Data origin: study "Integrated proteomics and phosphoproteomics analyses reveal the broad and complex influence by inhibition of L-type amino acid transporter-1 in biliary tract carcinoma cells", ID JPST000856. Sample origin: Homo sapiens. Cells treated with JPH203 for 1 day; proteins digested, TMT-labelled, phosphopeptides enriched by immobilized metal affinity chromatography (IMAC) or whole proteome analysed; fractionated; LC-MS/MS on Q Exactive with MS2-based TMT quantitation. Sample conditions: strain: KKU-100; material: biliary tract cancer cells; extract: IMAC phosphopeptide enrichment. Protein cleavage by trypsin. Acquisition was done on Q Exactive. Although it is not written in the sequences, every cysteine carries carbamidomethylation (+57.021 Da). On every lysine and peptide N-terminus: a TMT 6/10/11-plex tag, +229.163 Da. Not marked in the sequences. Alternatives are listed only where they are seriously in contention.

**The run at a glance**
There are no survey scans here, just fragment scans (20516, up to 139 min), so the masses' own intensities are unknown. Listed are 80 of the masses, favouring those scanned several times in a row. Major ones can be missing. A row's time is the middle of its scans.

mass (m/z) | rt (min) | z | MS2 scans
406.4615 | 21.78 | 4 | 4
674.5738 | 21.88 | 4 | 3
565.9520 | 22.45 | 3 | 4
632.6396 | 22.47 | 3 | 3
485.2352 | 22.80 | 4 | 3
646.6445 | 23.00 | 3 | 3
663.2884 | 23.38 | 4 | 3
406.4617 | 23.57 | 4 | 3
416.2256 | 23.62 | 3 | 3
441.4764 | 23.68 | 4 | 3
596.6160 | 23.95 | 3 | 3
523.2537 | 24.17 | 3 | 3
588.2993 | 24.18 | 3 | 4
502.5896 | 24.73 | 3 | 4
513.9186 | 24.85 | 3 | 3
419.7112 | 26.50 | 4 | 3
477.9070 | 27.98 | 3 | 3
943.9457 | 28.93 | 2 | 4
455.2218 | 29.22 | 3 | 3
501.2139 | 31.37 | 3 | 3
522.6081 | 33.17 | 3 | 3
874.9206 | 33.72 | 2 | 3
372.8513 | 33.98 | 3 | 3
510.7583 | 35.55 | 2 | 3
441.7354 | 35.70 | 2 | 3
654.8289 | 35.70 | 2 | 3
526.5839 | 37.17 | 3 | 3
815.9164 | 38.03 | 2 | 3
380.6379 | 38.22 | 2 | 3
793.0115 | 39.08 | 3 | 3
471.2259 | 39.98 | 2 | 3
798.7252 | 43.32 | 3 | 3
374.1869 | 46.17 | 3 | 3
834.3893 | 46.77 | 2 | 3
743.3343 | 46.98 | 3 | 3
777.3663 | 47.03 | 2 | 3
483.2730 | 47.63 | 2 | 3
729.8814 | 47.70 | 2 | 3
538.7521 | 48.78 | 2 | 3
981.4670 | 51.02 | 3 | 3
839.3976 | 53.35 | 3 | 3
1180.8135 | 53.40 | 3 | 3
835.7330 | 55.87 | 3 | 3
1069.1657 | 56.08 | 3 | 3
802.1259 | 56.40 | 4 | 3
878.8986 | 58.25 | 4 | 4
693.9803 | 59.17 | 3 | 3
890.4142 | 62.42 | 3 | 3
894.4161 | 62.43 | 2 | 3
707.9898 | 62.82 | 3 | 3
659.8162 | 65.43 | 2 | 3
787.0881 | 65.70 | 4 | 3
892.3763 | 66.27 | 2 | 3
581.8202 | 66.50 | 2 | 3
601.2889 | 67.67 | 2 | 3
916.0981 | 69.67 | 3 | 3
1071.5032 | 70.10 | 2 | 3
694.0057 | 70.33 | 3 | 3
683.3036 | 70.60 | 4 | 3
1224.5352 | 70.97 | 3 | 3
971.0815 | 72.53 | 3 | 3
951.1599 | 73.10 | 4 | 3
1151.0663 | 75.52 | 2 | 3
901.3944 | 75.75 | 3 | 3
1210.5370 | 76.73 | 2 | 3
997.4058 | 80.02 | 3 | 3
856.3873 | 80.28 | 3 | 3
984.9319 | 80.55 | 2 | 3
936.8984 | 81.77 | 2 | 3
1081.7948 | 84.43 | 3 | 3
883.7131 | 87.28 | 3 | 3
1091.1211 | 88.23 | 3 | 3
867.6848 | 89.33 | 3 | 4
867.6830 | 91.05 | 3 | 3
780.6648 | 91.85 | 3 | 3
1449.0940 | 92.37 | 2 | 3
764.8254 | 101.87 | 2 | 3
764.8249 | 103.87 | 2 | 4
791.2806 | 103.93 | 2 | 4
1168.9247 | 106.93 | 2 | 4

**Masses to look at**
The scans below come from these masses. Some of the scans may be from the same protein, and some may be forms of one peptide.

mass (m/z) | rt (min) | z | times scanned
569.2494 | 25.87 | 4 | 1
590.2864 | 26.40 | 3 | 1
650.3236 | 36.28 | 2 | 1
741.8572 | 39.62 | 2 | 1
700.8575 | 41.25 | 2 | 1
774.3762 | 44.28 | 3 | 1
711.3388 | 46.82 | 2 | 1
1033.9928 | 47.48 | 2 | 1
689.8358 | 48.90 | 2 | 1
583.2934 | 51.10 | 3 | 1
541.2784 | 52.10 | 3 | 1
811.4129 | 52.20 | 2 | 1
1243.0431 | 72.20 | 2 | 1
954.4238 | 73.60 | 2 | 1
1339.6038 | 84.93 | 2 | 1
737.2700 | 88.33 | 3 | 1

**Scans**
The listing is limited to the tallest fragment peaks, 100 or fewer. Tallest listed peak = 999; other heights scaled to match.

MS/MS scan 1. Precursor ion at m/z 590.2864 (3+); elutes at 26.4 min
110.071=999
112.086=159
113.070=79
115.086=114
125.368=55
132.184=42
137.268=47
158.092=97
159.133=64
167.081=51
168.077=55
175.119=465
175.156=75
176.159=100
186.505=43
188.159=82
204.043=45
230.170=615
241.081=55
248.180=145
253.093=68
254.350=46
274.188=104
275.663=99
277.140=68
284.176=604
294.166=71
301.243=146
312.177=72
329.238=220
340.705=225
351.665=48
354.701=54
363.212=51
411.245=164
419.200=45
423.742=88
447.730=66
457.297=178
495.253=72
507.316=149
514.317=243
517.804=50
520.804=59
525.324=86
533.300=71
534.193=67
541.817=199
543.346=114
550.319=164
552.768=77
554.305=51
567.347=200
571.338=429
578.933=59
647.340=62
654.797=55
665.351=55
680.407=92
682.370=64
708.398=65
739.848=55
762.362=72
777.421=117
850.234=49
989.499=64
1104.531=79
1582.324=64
Possible identities:
* VQGGHS[+79.9663]PDDHRVR (confident)
Fragment assignments: {"110.071": "immonium H", "230.170": "whole tag", "284.176": "y4++", "175.119": "y1", "571.338": "b4", "514.317": "b3", "329.238": "b1", "567.347": "y4", "457.297": "b2", "550.319": "y4-NH3", "112.086": "immonium R-NH3", "301.243": "a1", "777.421": "b6-H3PO4", "543.346": "a4", "274.188": "y2", "275.663": "y4-NH3++", "158.092": "y1-NH3", "680.407": "a5", "1104.531": "b9-H3PO4", "552.768": "b9-H3PO4++", "495.253": "b8-H3PO4++", "294.166": "int HR", "253.093": "int DH", "447.730": "y7++", "708.398": "b5", "682.370": "y5", "989.499": "b8-H3PO4", "665.351": "y5-NH3", "354.701": "b5++"}

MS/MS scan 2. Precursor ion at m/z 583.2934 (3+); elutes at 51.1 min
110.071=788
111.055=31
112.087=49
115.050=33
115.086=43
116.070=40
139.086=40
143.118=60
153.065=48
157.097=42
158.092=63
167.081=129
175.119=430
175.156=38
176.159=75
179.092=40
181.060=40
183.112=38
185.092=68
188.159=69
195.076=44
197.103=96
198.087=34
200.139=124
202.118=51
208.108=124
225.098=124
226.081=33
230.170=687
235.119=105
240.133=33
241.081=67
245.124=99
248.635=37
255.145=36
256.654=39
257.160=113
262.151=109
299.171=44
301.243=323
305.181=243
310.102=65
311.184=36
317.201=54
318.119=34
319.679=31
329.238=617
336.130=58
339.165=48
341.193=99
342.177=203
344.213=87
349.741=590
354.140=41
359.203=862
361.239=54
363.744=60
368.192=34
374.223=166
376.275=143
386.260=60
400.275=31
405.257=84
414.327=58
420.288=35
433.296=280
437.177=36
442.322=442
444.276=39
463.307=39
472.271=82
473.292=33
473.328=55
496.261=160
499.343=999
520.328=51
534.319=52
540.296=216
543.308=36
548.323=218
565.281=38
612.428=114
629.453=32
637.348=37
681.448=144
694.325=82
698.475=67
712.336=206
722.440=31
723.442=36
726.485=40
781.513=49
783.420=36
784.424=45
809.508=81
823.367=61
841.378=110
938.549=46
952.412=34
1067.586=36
Possible identities:
* VIGIS[+79.9663]QEESHPSR (confident)
Fragment assignments: {"499.343": "b3", "359.203": "y3", "110.071": "immonium H", "230.170": "whole tag", "329.238": "b1", "442.322": "b2", "175.119": "y1", "301.243": "a1", "712.336": "y6", "342.177": "y3-NH3", "496.261": "y4", "681.448": "b5-H3PO4", "167.081": "int PS-H2O", "225.098": "int SH", "612.428": "b4", "841.378": "y7", "262.151": "y2", "235.119": "int HP", "341.193": "y3-H2O", "245.124": "y2-NH3", "197.103": "int SH-CO", "694.325": "y6-H2O", "809.508": "b6-H3PO4", "185.092": "int PS", "158.092": "y1-NH3", "823.367": "y7-H2O", "336.130": "int ESH-H2O", "414.327": "a2", "112.087": "immonium R-NH3", "938.549": "b7-H3PO4", "157.097": "int PS-CO", "354.140": "int ESH", "565.281": "y5-H2O", "248.635": "y4++", "1067.586": "b8-H3PO4", "952.412": "y8-NH3"}

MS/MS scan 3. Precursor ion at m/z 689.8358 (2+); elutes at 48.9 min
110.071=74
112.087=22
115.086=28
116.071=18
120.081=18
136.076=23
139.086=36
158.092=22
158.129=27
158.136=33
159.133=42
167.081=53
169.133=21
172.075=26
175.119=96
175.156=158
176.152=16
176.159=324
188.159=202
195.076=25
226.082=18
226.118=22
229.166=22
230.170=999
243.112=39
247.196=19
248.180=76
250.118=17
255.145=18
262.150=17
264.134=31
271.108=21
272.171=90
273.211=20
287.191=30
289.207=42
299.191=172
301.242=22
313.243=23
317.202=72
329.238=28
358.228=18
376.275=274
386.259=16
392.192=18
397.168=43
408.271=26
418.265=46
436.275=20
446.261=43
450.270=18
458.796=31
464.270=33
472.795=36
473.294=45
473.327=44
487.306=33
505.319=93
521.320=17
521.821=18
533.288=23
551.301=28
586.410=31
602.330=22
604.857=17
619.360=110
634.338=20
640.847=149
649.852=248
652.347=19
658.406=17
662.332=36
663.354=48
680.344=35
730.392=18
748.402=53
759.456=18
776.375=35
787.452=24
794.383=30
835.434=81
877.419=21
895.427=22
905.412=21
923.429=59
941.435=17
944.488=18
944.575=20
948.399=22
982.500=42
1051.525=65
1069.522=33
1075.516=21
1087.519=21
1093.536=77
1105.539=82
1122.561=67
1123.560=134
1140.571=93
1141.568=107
Possible identities:
* S[+79.9663]FSENEK (confident)
Fragment assignments: {"230.170": "whole tag", "376.275": "y1", "640.847": "precursor-H3PO4++", "619.360": "y3", "505.319": "y2", "835.434": "y5", "748.402": "y4", "397.168": "b1", "446.261": "b2-H3PO4", "982.500": "y6", "662.332": "b4-H3PO4", "776.375": "b5-H3PO4", "487.306": "y2-H2O", "533.288": "b3-H3PO4", "602.330": "y3-NH3", "905.412": "b6-H3PO4", "730.392": "y4-H2O", "120.081": "immonium F"}

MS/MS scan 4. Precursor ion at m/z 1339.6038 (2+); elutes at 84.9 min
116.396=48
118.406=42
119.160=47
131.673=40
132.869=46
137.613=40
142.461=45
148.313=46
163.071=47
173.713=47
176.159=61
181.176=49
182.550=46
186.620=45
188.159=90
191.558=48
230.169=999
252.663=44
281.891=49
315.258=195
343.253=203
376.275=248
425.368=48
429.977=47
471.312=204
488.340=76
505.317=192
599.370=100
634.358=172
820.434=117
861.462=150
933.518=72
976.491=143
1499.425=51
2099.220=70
Possible identities:
* IQQFDDGGS[+79.9663]DEEDIWEEK (confident)
Fragment assignments: {"230.169": "whole tag", "376.275": "y1", "471.312": "b2", "343.253": "b1", "315.258": "a1", "505.317": "y2", "634.358": "y3", "861.462": "b5", "976.491": "b6", "820.434": "y4", "599.370": "b3", "933.518": "y5"}

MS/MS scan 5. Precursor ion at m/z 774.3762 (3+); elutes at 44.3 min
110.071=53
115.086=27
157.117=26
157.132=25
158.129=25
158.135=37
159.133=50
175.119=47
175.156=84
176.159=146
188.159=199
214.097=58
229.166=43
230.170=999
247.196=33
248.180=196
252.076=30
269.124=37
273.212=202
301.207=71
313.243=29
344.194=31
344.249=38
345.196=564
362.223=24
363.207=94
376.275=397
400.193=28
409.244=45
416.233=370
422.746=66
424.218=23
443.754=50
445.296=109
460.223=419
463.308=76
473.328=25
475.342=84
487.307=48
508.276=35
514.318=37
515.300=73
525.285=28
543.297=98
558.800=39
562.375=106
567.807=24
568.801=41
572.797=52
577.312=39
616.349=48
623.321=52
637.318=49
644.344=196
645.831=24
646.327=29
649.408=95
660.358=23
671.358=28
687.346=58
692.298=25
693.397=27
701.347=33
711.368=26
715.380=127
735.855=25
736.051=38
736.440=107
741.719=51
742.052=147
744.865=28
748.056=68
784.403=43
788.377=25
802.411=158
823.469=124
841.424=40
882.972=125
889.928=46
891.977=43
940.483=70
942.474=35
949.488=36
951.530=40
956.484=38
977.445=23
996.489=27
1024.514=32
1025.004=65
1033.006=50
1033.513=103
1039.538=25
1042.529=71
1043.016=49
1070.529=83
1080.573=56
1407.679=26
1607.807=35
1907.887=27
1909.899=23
Possible identities:
* ADVEASPGNPPDRQN[+0.9840]S[+79.9663]K (possible)
* ADVEASPGNPPDRQ[+0.9840]NS[+79.9663]K (unlikely)
Fragment assignments for the leading candidate: {"230.170": "whole tag", "376.275": "y1", "416.233": "b2", "273.212": "a1", "644.344": "b4", "802.411": "b6", "715.380": "b5", "445.296": "y2-H3PO4", "1070.529": "b9", "515.300": "b3", "1042.529": "a9", "301.207": "b1", "422.746": "y5-H3PO4++", "741.719": "precursor-H3PO4+++", "487.307": "a3", "616.349": "a4", "889.928": "b15++", "784.403": "b6-H2O", "577.312": "y8-H3PO4++", "956.484": "b8", "269.124": "int PGN", "400.193": "int DRQ", "711.368": "y11-H3PO4++"}

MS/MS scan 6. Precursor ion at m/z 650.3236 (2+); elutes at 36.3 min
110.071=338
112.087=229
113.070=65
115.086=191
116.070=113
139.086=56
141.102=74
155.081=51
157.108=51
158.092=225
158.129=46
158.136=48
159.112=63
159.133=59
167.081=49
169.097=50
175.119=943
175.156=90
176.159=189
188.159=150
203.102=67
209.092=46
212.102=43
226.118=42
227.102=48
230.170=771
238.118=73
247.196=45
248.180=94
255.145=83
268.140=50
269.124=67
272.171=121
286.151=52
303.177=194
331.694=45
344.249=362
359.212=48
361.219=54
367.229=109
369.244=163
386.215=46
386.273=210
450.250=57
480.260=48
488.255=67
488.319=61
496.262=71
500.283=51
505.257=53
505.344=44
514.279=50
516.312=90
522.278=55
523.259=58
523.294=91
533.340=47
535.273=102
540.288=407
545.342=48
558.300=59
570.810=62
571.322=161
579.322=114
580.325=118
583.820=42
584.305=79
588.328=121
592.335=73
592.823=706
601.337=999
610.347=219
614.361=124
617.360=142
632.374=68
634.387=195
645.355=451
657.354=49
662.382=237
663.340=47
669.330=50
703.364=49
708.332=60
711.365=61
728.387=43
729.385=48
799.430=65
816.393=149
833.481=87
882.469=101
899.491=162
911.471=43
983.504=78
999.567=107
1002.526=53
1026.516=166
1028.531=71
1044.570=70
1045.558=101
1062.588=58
Possible identities:
* RFEPGT[+79.9663]QR (confident)
Fragment assignments: {"601.337": "precursor-H3PO4++", "175.119": "y1", "230.170": "whole tag", "645.355": "b3-NH3", "540.288": "y5-H3PO4", "662.382": "b3", "112.087": "immonium R-NH3", "158.092": "y1-NH3", "386.273": "b1", "634.387": "a3", "303.177": "y2", "899.491": "b6-H3PO4", "816.393": "y7-H3PO4", "516.312": "b2-NH3", "799.430": "b5-NH3", "450.250": "b6-H3PO4++", "286.151": "y2-NH3", "157.108": "y1-H2O", "669.330": "y6-H3PO4", "514.279": "b7-H3PO4++", "533.340": "b2", "386.215": "y3-H3PO4", "505.344": "a2"}

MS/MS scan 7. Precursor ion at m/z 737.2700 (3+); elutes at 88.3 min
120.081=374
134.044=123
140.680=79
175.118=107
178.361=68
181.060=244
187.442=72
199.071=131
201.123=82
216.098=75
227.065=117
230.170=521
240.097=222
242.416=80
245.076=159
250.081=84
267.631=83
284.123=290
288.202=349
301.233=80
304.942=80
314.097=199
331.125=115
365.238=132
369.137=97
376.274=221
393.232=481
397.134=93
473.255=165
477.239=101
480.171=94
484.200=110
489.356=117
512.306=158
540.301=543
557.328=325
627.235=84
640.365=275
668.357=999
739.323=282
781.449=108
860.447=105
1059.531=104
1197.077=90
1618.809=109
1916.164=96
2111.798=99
Possible identities:
* YFQIS[+79.9663]QDEDES[+79.9663]ESED (possible)
* YFQIS[+79.9663]QDEDESES[+79.9663]ED (unlikely)
* YFQISQDEDES[+79.9663]ES[+79.9663]ED (unlikely)
Localization is not certain.
Fragment assignments for the leading candidate: {"668.357": "b3", "540.301": "b2", "230.170": "whole tag", "393.232": "b1", "120.081": "immonium F", "640.365": "a3", "245.076": "y2-H2O", "512.306": "a2", "365.238": "a1", "134.044": "y1", "781.449": "b4"}

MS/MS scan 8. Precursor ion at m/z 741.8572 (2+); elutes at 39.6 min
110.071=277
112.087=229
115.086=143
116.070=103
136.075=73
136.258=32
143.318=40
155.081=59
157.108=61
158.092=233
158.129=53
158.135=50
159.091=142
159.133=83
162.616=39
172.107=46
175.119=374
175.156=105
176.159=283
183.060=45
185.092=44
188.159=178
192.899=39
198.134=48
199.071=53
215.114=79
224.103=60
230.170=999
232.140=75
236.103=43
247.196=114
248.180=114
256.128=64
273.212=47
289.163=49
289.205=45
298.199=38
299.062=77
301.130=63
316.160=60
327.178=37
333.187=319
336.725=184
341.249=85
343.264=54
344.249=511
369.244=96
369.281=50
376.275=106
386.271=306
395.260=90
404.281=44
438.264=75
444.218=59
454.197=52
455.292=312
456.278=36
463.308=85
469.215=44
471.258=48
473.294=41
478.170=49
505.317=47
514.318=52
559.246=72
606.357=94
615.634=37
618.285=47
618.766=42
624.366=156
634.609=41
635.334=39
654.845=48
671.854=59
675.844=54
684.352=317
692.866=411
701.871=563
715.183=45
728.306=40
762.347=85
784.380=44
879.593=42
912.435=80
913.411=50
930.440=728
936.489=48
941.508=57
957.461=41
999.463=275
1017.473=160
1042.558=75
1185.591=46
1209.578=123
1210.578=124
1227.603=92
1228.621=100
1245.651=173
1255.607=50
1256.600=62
Possible identities:
* RS[+79.9663]PAWNETGR (confident)
Fragment assignments: {"230.170": "whole tag", "930.440": "y8", "692.866": "precursor-H3PO4++", "175.119": "y1", "333.187": "y3", "455.292": "b2-H3PO4", "386.271": "b1", "999.463": "y9-H3PO4", "158.092": "y1-NH3", "112.087": "immonium R-NH3", "159.091": "immonium W", "762.347": "y6", "912.435": "y8-H2O", "215.114": "y2-NH3", "232.140": "y2", "559.246": "y5-NH3", "157.108": "y1-H2O", "316.160": "y3-NH3", "444.218": "y4-H2O", "913.411": "y8-NH3", "469.215": "int PAWN"}

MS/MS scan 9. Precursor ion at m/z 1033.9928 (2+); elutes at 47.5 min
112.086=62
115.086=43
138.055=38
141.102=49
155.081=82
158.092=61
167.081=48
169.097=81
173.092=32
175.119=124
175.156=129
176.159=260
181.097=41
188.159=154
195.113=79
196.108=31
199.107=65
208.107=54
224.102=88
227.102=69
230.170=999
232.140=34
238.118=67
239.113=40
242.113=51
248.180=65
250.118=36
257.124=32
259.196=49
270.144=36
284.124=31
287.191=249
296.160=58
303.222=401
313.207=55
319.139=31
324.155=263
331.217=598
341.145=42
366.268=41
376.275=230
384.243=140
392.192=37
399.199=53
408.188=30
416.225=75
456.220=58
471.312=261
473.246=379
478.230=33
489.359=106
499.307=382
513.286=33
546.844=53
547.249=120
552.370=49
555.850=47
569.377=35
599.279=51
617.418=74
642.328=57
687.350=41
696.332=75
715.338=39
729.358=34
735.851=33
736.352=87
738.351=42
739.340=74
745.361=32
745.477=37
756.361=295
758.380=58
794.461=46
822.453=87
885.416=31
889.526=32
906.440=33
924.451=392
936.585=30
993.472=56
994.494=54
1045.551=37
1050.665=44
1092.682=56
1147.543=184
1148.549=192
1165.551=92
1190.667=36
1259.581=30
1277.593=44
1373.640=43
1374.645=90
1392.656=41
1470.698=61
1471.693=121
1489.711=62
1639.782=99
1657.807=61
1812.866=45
Possible identities:
* TPAPPEPGS[+79.9663]PAPGEGPSGR (confident)
Fragment assignments: {"230.170": "whole tag", "331.217": "b1", "303.222": "a1", "924.451": "y10", "499.307": "b3", "473.246": "y5", "756.361": "y8", "324.155": "int PPE", "471.312": "a3", "1148.549": "y13-H3PO4 13C", "1147.543": "y13-H3PO4", "175.119": "y1", "224.102": "int GPS-H2O", "822.453": "b6", "416.225": "y4", "739.340": "y8-NH3", "112.086": "immonium R-NH3", "1470.698": "y16-H3PO4", "158.092": "y1-NH3", "456.220": "y5-NH3", "993.472": "y11-H3PO4", "399.199": "y4-NH3", "242.113": "int GPS", "794.461": "a6", "1373.640": "y15-H3PO4", "341.145": "int PGEG", "738.351": "y8-H2O", "1045.551": "b9-H3PO4", "232.140": "y2", "735.851": "y16-H3PO4++", "906.440": "y10-H2O", "478.230": "int PPEPG", "284.124": "int EPG"}

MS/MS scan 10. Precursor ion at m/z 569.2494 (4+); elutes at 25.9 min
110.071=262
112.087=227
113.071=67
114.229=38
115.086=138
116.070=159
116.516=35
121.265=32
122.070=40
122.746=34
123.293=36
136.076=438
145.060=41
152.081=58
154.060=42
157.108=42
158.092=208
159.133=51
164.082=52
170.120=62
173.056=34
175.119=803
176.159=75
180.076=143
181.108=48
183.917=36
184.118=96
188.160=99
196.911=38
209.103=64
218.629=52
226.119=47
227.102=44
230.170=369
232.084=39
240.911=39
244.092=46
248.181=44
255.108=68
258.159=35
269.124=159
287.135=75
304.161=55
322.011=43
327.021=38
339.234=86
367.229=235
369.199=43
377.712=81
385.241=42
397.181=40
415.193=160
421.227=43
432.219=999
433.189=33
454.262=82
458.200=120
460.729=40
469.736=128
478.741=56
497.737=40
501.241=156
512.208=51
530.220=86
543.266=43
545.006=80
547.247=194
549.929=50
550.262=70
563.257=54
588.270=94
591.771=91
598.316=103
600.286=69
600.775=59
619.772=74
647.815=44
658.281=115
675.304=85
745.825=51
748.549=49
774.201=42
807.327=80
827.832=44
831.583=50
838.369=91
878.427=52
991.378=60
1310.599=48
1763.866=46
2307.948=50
Possible identities:
* HSGSRSDEDRY[+79.9663]QN[+0.9840]GAER (probable)
Fragment assignments: {"432.219": "y4", "175.119": "y1", "136.076": "immonium Y", "230.170": "whole tag", "110.071": "immonium H", "367.229": "b1", "112.087": "immonium R-NH3", "158.092": "y1-NH3", "547.247": "y5", "415.193": "y4-NH3", "469.736": "b7-H2O++", "658.281": "y6-NH3", "598.316": "b4", "184.118": "b1++", "591.771": "b9-H2O++", "339.234": "a1", "530.220": "y5-NH3", "675.304": "y6", "454.262": "b2", "377.712": "b5++", "287.135": "y2-NH3", "600.775": "b9++", "478.741": "b7++", "304.161": "y2", "218.629": "b2-H2O++", "244.092": "int QN[+0.9840]", "421.227": "b6++", "543.266": "b8++", "369.199": "b5-NH3++", "157.108": "y1-H2O", "145.060": "int SG", "173.056": "int N[+0.9840]G"}

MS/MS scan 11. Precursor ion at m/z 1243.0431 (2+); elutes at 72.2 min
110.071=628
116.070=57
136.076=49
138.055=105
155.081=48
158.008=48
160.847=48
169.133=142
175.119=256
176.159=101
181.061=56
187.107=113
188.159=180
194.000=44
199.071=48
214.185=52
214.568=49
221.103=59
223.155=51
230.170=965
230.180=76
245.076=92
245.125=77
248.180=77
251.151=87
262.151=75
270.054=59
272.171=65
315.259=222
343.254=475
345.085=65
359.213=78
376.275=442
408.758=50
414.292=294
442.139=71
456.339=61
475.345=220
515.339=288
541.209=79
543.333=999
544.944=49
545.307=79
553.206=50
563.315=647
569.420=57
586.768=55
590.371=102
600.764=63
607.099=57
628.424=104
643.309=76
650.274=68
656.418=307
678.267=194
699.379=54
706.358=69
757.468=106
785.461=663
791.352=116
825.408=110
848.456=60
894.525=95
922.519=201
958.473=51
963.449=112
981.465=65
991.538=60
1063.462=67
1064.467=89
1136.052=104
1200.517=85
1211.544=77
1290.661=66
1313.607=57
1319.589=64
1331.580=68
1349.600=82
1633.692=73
Possible identities:
* LAEIEHS[+79.9663]STESS[+79.9663]FDSTLSR (unlikely)
* LAEIEHSS[+79.9663]TESS[+79.9663]FDSTLSR (unlikely)
* LAEIEHS[+79.9663]STES[+79.9663]SFDSTLSR (unlikely)
* LAEIEHSS[+79.9663]TES[+79.9663]SFDSTLSR (unlikely)
Localization is not certain.
Fragment assignments for the leading candidate: {"543.333": "b3", "230.170": "whole tag", "785.461": "b5", "563.315": "y5", "110.071": "immonium H", "343.254": "b1", "656.418": "b4", "414.292": "b2", "515.339": "a3", "175.119": "y1", "315.259": "a1", "922.519": "b6", "825.408": "y7", "757.468": "a5", "628.424": "a4", "894.525": "a6", "545.307": "y5-H2O", "1211.544": "y11-H3PO4", "245.125": "y2-NH3", "262.151": "y2", "981.465": "y9-H3PO4", "991.538": "b7-H3PO4"}

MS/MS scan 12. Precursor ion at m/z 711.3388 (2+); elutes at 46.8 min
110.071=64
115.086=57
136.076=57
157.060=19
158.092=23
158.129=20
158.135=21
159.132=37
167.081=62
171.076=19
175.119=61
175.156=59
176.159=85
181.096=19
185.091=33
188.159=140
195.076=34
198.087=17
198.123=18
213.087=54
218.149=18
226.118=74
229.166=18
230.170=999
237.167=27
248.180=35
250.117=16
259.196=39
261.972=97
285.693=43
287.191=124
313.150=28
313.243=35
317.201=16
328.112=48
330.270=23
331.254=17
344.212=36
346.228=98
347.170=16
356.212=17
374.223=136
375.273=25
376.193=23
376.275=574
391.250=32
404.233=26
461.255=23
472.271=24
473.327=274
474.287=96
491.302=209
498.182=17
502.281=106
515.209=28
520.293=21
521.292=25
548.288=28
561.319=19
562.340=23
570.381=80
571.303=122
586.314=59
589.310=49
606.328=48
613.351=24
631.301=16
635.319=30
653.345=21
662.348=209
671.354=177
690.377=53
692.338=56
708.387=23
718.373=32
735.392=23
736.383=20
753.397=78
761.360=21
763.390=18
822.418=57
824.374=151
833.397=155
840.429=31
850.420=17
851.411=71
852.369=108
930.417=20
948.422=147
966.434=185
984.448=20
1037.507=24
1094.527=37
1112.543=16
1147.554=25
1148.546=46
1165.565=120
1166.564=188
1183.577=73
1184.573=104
Possible identities:
* GSQS[+79.9663]FDDK (confident)
Fragment assignments: {"230.170": "whole tag", "376.275": "y1", "491.302": "y2", "662.348": "precursor-H3PO4++", "833.397": "b6-H3PO4", "948.422": "b7-H3PO4", "374.223": "b2", "287.191": "b1", "571.303": "b4-H3PO4", "502.281": "b3", "346.228": "a2", "474.287": "a3", "753.397": "y4", "822.418": "y5-H3PO4", "606.328": "y3", "259.196": "a1", "718.373": "b5-H3PO4", "1037.507": "y7-H3PO4", "735.392": "y4-H2O", "356.212": "b2-H2O"}

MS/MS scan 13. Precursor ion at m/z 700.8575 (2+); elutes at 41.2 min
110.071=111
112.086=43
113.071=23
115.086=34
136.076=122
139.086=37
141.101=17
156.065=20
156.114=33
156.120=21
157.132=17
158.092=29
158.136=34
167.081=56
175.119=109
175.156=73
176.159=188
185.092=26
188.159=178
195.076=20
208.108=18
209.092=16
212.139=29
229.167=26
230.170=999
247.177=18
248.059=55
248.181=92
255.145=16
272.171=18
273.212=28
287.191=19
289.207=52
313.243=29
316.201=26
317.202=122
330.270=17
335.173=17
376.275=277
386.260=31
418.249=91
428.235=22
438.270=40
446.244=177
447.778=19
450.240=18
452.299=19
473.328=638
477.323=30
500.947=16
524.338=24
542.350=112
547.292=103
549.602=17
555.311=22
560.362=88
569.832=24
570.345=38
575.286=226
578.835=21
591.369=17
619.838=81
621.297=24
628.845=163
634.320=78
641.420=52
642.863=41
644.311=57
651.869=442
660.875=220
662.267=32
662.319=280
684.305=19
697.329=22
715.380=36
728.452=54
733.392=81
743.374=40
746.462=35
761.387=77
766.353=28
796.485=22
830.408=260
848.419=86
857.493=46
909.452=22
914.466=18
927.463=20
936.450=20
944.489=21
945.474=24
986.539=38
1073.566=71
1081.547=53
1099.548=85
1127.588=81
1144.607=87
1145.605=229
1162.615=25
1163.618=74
Possible identities:
* SEESVS[+79.9663]PK (confident)
Fragment assignments: {"230.170": "whole tag", "473.328": "y2", "651.869": "precursor-H3PO4++", "662.319": "b4", "376.275": "y1", "830.408": "b6-H3PO4", "575.286": "b3", "446.244": "b2", "317.202": "b1", "542.350": "y3-H3PO4", "547.292": "a3", "418.249": "a2", "733.392": "a5", "634.320": "a4", "761.387": "b5", "644.311": "b4-H2O", "728.452": "y5-H3PO4", "289.207": "a1", "641.420": "y4-H3PO4", "857.493": "y6-H3PO4", "743.374": "b5-H2O", "986.539": "y7-H3PO4", "428.235": "b2-H2O", "927.463": "b7-H3PO4"}

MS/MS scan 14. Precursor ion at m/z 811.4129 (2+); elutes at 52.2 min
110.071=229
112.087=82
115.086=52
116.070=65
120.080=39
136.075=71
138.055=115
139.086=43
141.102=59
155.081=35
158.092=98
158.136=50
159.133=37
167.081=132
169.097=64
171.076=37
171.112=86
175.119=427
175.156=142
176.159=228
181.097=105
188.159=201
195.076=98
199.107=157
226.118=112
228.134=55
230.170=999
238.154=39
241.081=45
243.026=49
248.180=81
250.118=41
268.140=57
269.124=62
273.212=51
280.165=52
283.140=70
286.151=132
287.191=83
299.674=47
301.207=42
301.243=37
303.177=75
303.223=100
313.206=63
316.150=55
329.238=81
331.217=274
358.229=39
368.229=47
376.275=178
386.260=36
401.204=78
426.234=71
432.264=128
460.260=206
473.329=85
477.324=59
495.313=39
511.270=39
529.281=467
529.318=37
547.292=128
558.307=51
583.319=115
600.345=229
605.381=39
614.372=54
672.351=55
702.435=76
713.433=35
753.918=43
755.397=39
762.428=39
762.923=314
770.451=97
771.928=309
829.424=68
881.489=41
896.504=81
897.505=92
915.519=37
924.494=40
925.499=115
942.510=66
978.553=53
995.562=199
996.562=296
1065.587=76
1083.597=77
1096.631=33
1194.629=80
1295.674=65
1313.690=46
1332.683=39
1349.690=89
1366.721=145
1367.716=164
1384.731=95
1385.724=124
Possible identities:
* TES[+79.9663]PQGLPTVQR (confident)
Fragment assignments: {"230.170": "whole tag", "529.281": "b3-H3PO4", "175.119": "y1", "331.217": "b1", "600.345": "y5", "460.260": "b2", "995.562": "y9", "286.151": "y2-NH3", "432.264": "a2", "583.319": "y5-NH3", "303.223": "a1", "158.092": "y1-NH3", "770.451": "y7", "112.087": "immonium R-NH3", "303.177": "y2", "426.234": "int PTVQ", "283.140": "int PQG", "881.489": "y8-NH3", "924.494": "b7-H3PO4", "762.428": "precursor-H3PO4++", "713.433": "y6"}

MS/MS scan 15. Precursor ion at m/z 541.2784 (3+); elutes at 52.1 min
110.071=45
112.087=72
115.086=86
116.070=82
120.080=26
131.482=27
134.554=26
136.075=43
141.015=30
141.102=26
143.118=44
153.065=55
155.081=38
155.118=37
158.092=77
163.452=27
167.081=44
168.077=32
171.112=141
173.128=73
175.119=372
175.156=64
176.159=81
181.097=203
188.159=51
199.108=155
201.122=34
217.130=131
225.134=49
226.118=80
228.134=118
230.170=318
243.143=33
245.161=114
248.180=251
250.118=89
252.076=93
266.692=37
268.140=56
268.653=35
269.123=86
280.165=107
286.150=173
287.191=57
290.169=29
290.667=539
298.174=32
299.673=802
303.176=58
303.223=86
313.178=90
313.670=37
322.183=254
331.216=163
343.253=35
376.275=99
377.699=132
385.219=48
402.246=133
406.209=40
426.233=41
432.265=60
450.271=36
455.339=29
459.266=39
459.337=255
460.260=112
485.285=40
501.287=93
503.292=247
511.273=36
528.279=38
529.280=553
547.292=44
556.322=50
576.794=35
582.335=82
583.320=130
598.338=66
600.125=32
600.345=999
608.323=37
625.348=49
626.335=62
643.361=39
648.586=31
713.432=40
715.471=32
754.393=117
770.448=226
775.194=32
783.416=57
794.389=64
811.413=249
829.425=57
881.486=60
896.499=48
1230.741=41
The same neutral mass as scan 14, at another charge and at about the same time. The peaks in common include scan 14's b1, b2, y1, y2, y5, y6 and y7.
Possible identities:
* TES[+79.9663]PQGLPTVQR (confident)
Fragment assignments: {"600.345": "y5", "529.280": "b3-H3PO4", "175.119": "y1", "230.170": "whole tag", "811.413": "b6-H3PO4", "503.292": "y4", "770.448": "y7", "286.150": "y2-NH3", "331.216": "b1", "402.246": "y3", "583.320": "y5-NH3", "754.393": "b5-H3PO4", "460.260": "b2", "280.165": "int PTV-H2O", "303.223": "a1", "582.335": "y5-H2O", "158.092": "y1-NH3", "112.087": "immonium R-NH3", "626.335": "b4-H3PO4", "881.486": "y8-NH3", "432.265": "a2", "303.176": "y2", "385.219": "y3-NH3", "426.233": "int PTVQ", "485.285": "y4-H2O", "713.432": "y6", "243.143": "y4-H2O++", "298.174": "int PTV"}

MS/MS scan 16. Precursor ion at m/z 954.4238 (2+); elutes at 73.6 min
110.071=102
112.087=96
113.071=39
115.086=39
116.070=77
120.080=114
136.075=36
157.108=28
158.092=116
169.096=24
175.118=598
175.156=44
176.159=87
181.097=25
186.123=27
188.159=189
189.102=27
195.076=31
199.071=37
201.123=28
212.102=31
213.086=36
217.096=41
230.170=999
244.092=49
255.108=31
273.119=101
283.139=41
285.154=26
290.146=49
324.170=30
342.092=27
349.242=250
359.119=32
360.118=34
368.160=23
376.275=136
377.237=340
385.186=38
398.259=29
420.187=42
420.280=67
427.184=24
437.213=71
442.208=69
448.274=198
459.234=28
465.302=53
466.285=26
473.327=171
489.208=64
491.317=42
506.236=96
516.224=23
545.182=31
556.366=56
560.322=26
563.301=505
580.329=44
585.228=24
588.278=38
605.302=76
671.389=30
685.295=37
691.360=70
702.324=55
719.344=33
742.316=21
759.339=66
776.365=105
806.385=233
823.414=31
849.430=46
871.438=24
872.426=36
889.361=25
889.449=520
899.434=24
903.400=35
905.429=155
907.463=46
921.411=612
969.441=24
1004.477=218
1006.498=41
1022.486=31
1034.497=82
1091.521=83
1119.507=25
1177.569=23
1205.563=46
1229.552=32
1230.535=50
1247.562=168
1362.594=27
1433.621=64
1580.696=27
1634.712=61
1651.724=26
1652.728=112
Possible identities:
* FADQDDIGNVS[+79.9663]FDR (confident)
Fragment assignments: {"230.170": "whole tag", "921.411": "b6", "175.118": "y1", "889.449": "y8-H3PO4", "563.301": "b3", "377.237": "b1", "349.242": "a1", "806.385": "b5", "1004.477": "y9-H3PO4", "448.274": "b2", "1247.562": "y11-H3PO4", "905.429": "precursor-H3PO4++", "158.092": "y1-NH3", "120.080": "immonium F", "776.365": "y7-H3PO4", "273.119": "y2-NH3", "506.236": "y4-H3PO4", "112.087": "immonium R-NH3", "1091.521": "b8", "1034.497": "b7", "605.302": "y5-H3PO4", "437.213": "y3", "691.360": "b4", "420.280": "a2", "1433.621": "y13-H3PO4", "290.146": "y2", "244.092": "int DQ", "1205.563": "b9", "420.187": "y3-NH3", "1006.498": "a7", "903.400": "b6-H2O", "719.344": "y6-H3PO4", "359.119": "int DQD", "157.108": "y1-H2O", "1362.594": "y12-H3PO4", "285.154": "int IGN", "1119.507": "y10-H3PO4", "1177.569": "a9"}

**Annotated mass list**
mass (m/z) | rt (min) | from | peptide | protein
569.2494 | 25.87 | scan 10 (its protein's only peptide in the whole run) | HSGSRSDEDRY[+79.9663]QN[+0.9840]GAER | CWC22 (rests on one peptide)
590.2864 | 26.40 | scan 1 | VQGGHS[+79.9663]PDDHRVR | BCLAF3
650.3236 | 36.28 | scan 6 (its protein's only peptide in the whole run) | RFEPGT[+79.9663]QR | MOB3C (rests on one peptide)
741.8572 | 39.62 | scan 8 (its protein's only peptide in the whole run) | RS[+79.9663]PAWNETGR | TNRC6B (rests on one peptide)
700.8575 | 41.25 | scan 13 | SEESVS[+79.9663]PK | HIVEP1
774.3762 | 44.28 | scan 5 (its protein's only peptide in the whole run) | ADVEASPGNPPDRQN[+0.9840]S[+79.9663]K (uncertain) | TMEM51 (rests on one peptide)
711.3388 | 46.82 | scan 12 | GSQS[+79.9663]FDDK | HIVEP1
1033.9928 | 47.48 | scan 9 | TPAPPEPGS[+79.9663]PAPGEGPSGR | TFPT
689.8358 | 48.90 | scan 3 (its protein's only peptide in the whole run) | S[+79.9663]FSENEK | CWC22 (rests on one peptide)
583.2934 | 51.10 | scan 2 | VIGIS[+79.9663]QEESHPSR | HIVEP1
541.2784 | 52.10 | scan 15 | TES[+79.9663]PQGLPTVQR | HIVEP1
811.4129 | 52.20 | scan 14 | TES[+79.9663]PQGLPTVQR | HIVEP1
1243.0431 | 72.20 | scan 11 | LAEIEHS[+79.9663]STESS[+79.9663]FDSTLSR (site uncertain) | HIVEP1
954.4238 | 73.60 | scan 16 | FADQDDIGNVS[+79.9663]FDR | PPP6R3
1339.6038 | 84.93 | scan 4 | IQQFDDGGS[+79.9663]DEEDIWEEK | PPP6R3
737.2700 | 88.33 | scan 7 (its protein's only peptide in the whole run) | YFQIS[+79.9663]QDEDES[+79.9663]ESED (site uncertain) | RPL22L1 (rests on one peptide)

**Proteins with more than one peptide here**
- Scans 2, 11, 12, 13, 14 and 15: 5 peptides of Zinc finger protein 40 (HIVEP1, P15822). These scans cover residues 125-132, 863-870, 1176-1188, 1286-1304 and 2597-2608 of its 2718 residues.
- Scans 3 and 10: 2 peptides of Pre-mRNA-splicing factor CWC22 homolog (CWC22, Q9HCG8). These scans cover residues 829-835 and 861-877 of its 908 residues.
- Scans 4 and 16: 2 peptides of Serine/threonine-protein phosphatase 6 regulatory subunit 3 (PPP6R3, Q5H9R7). These scans cover residues 569-582 and 609-626 of its 873 residues.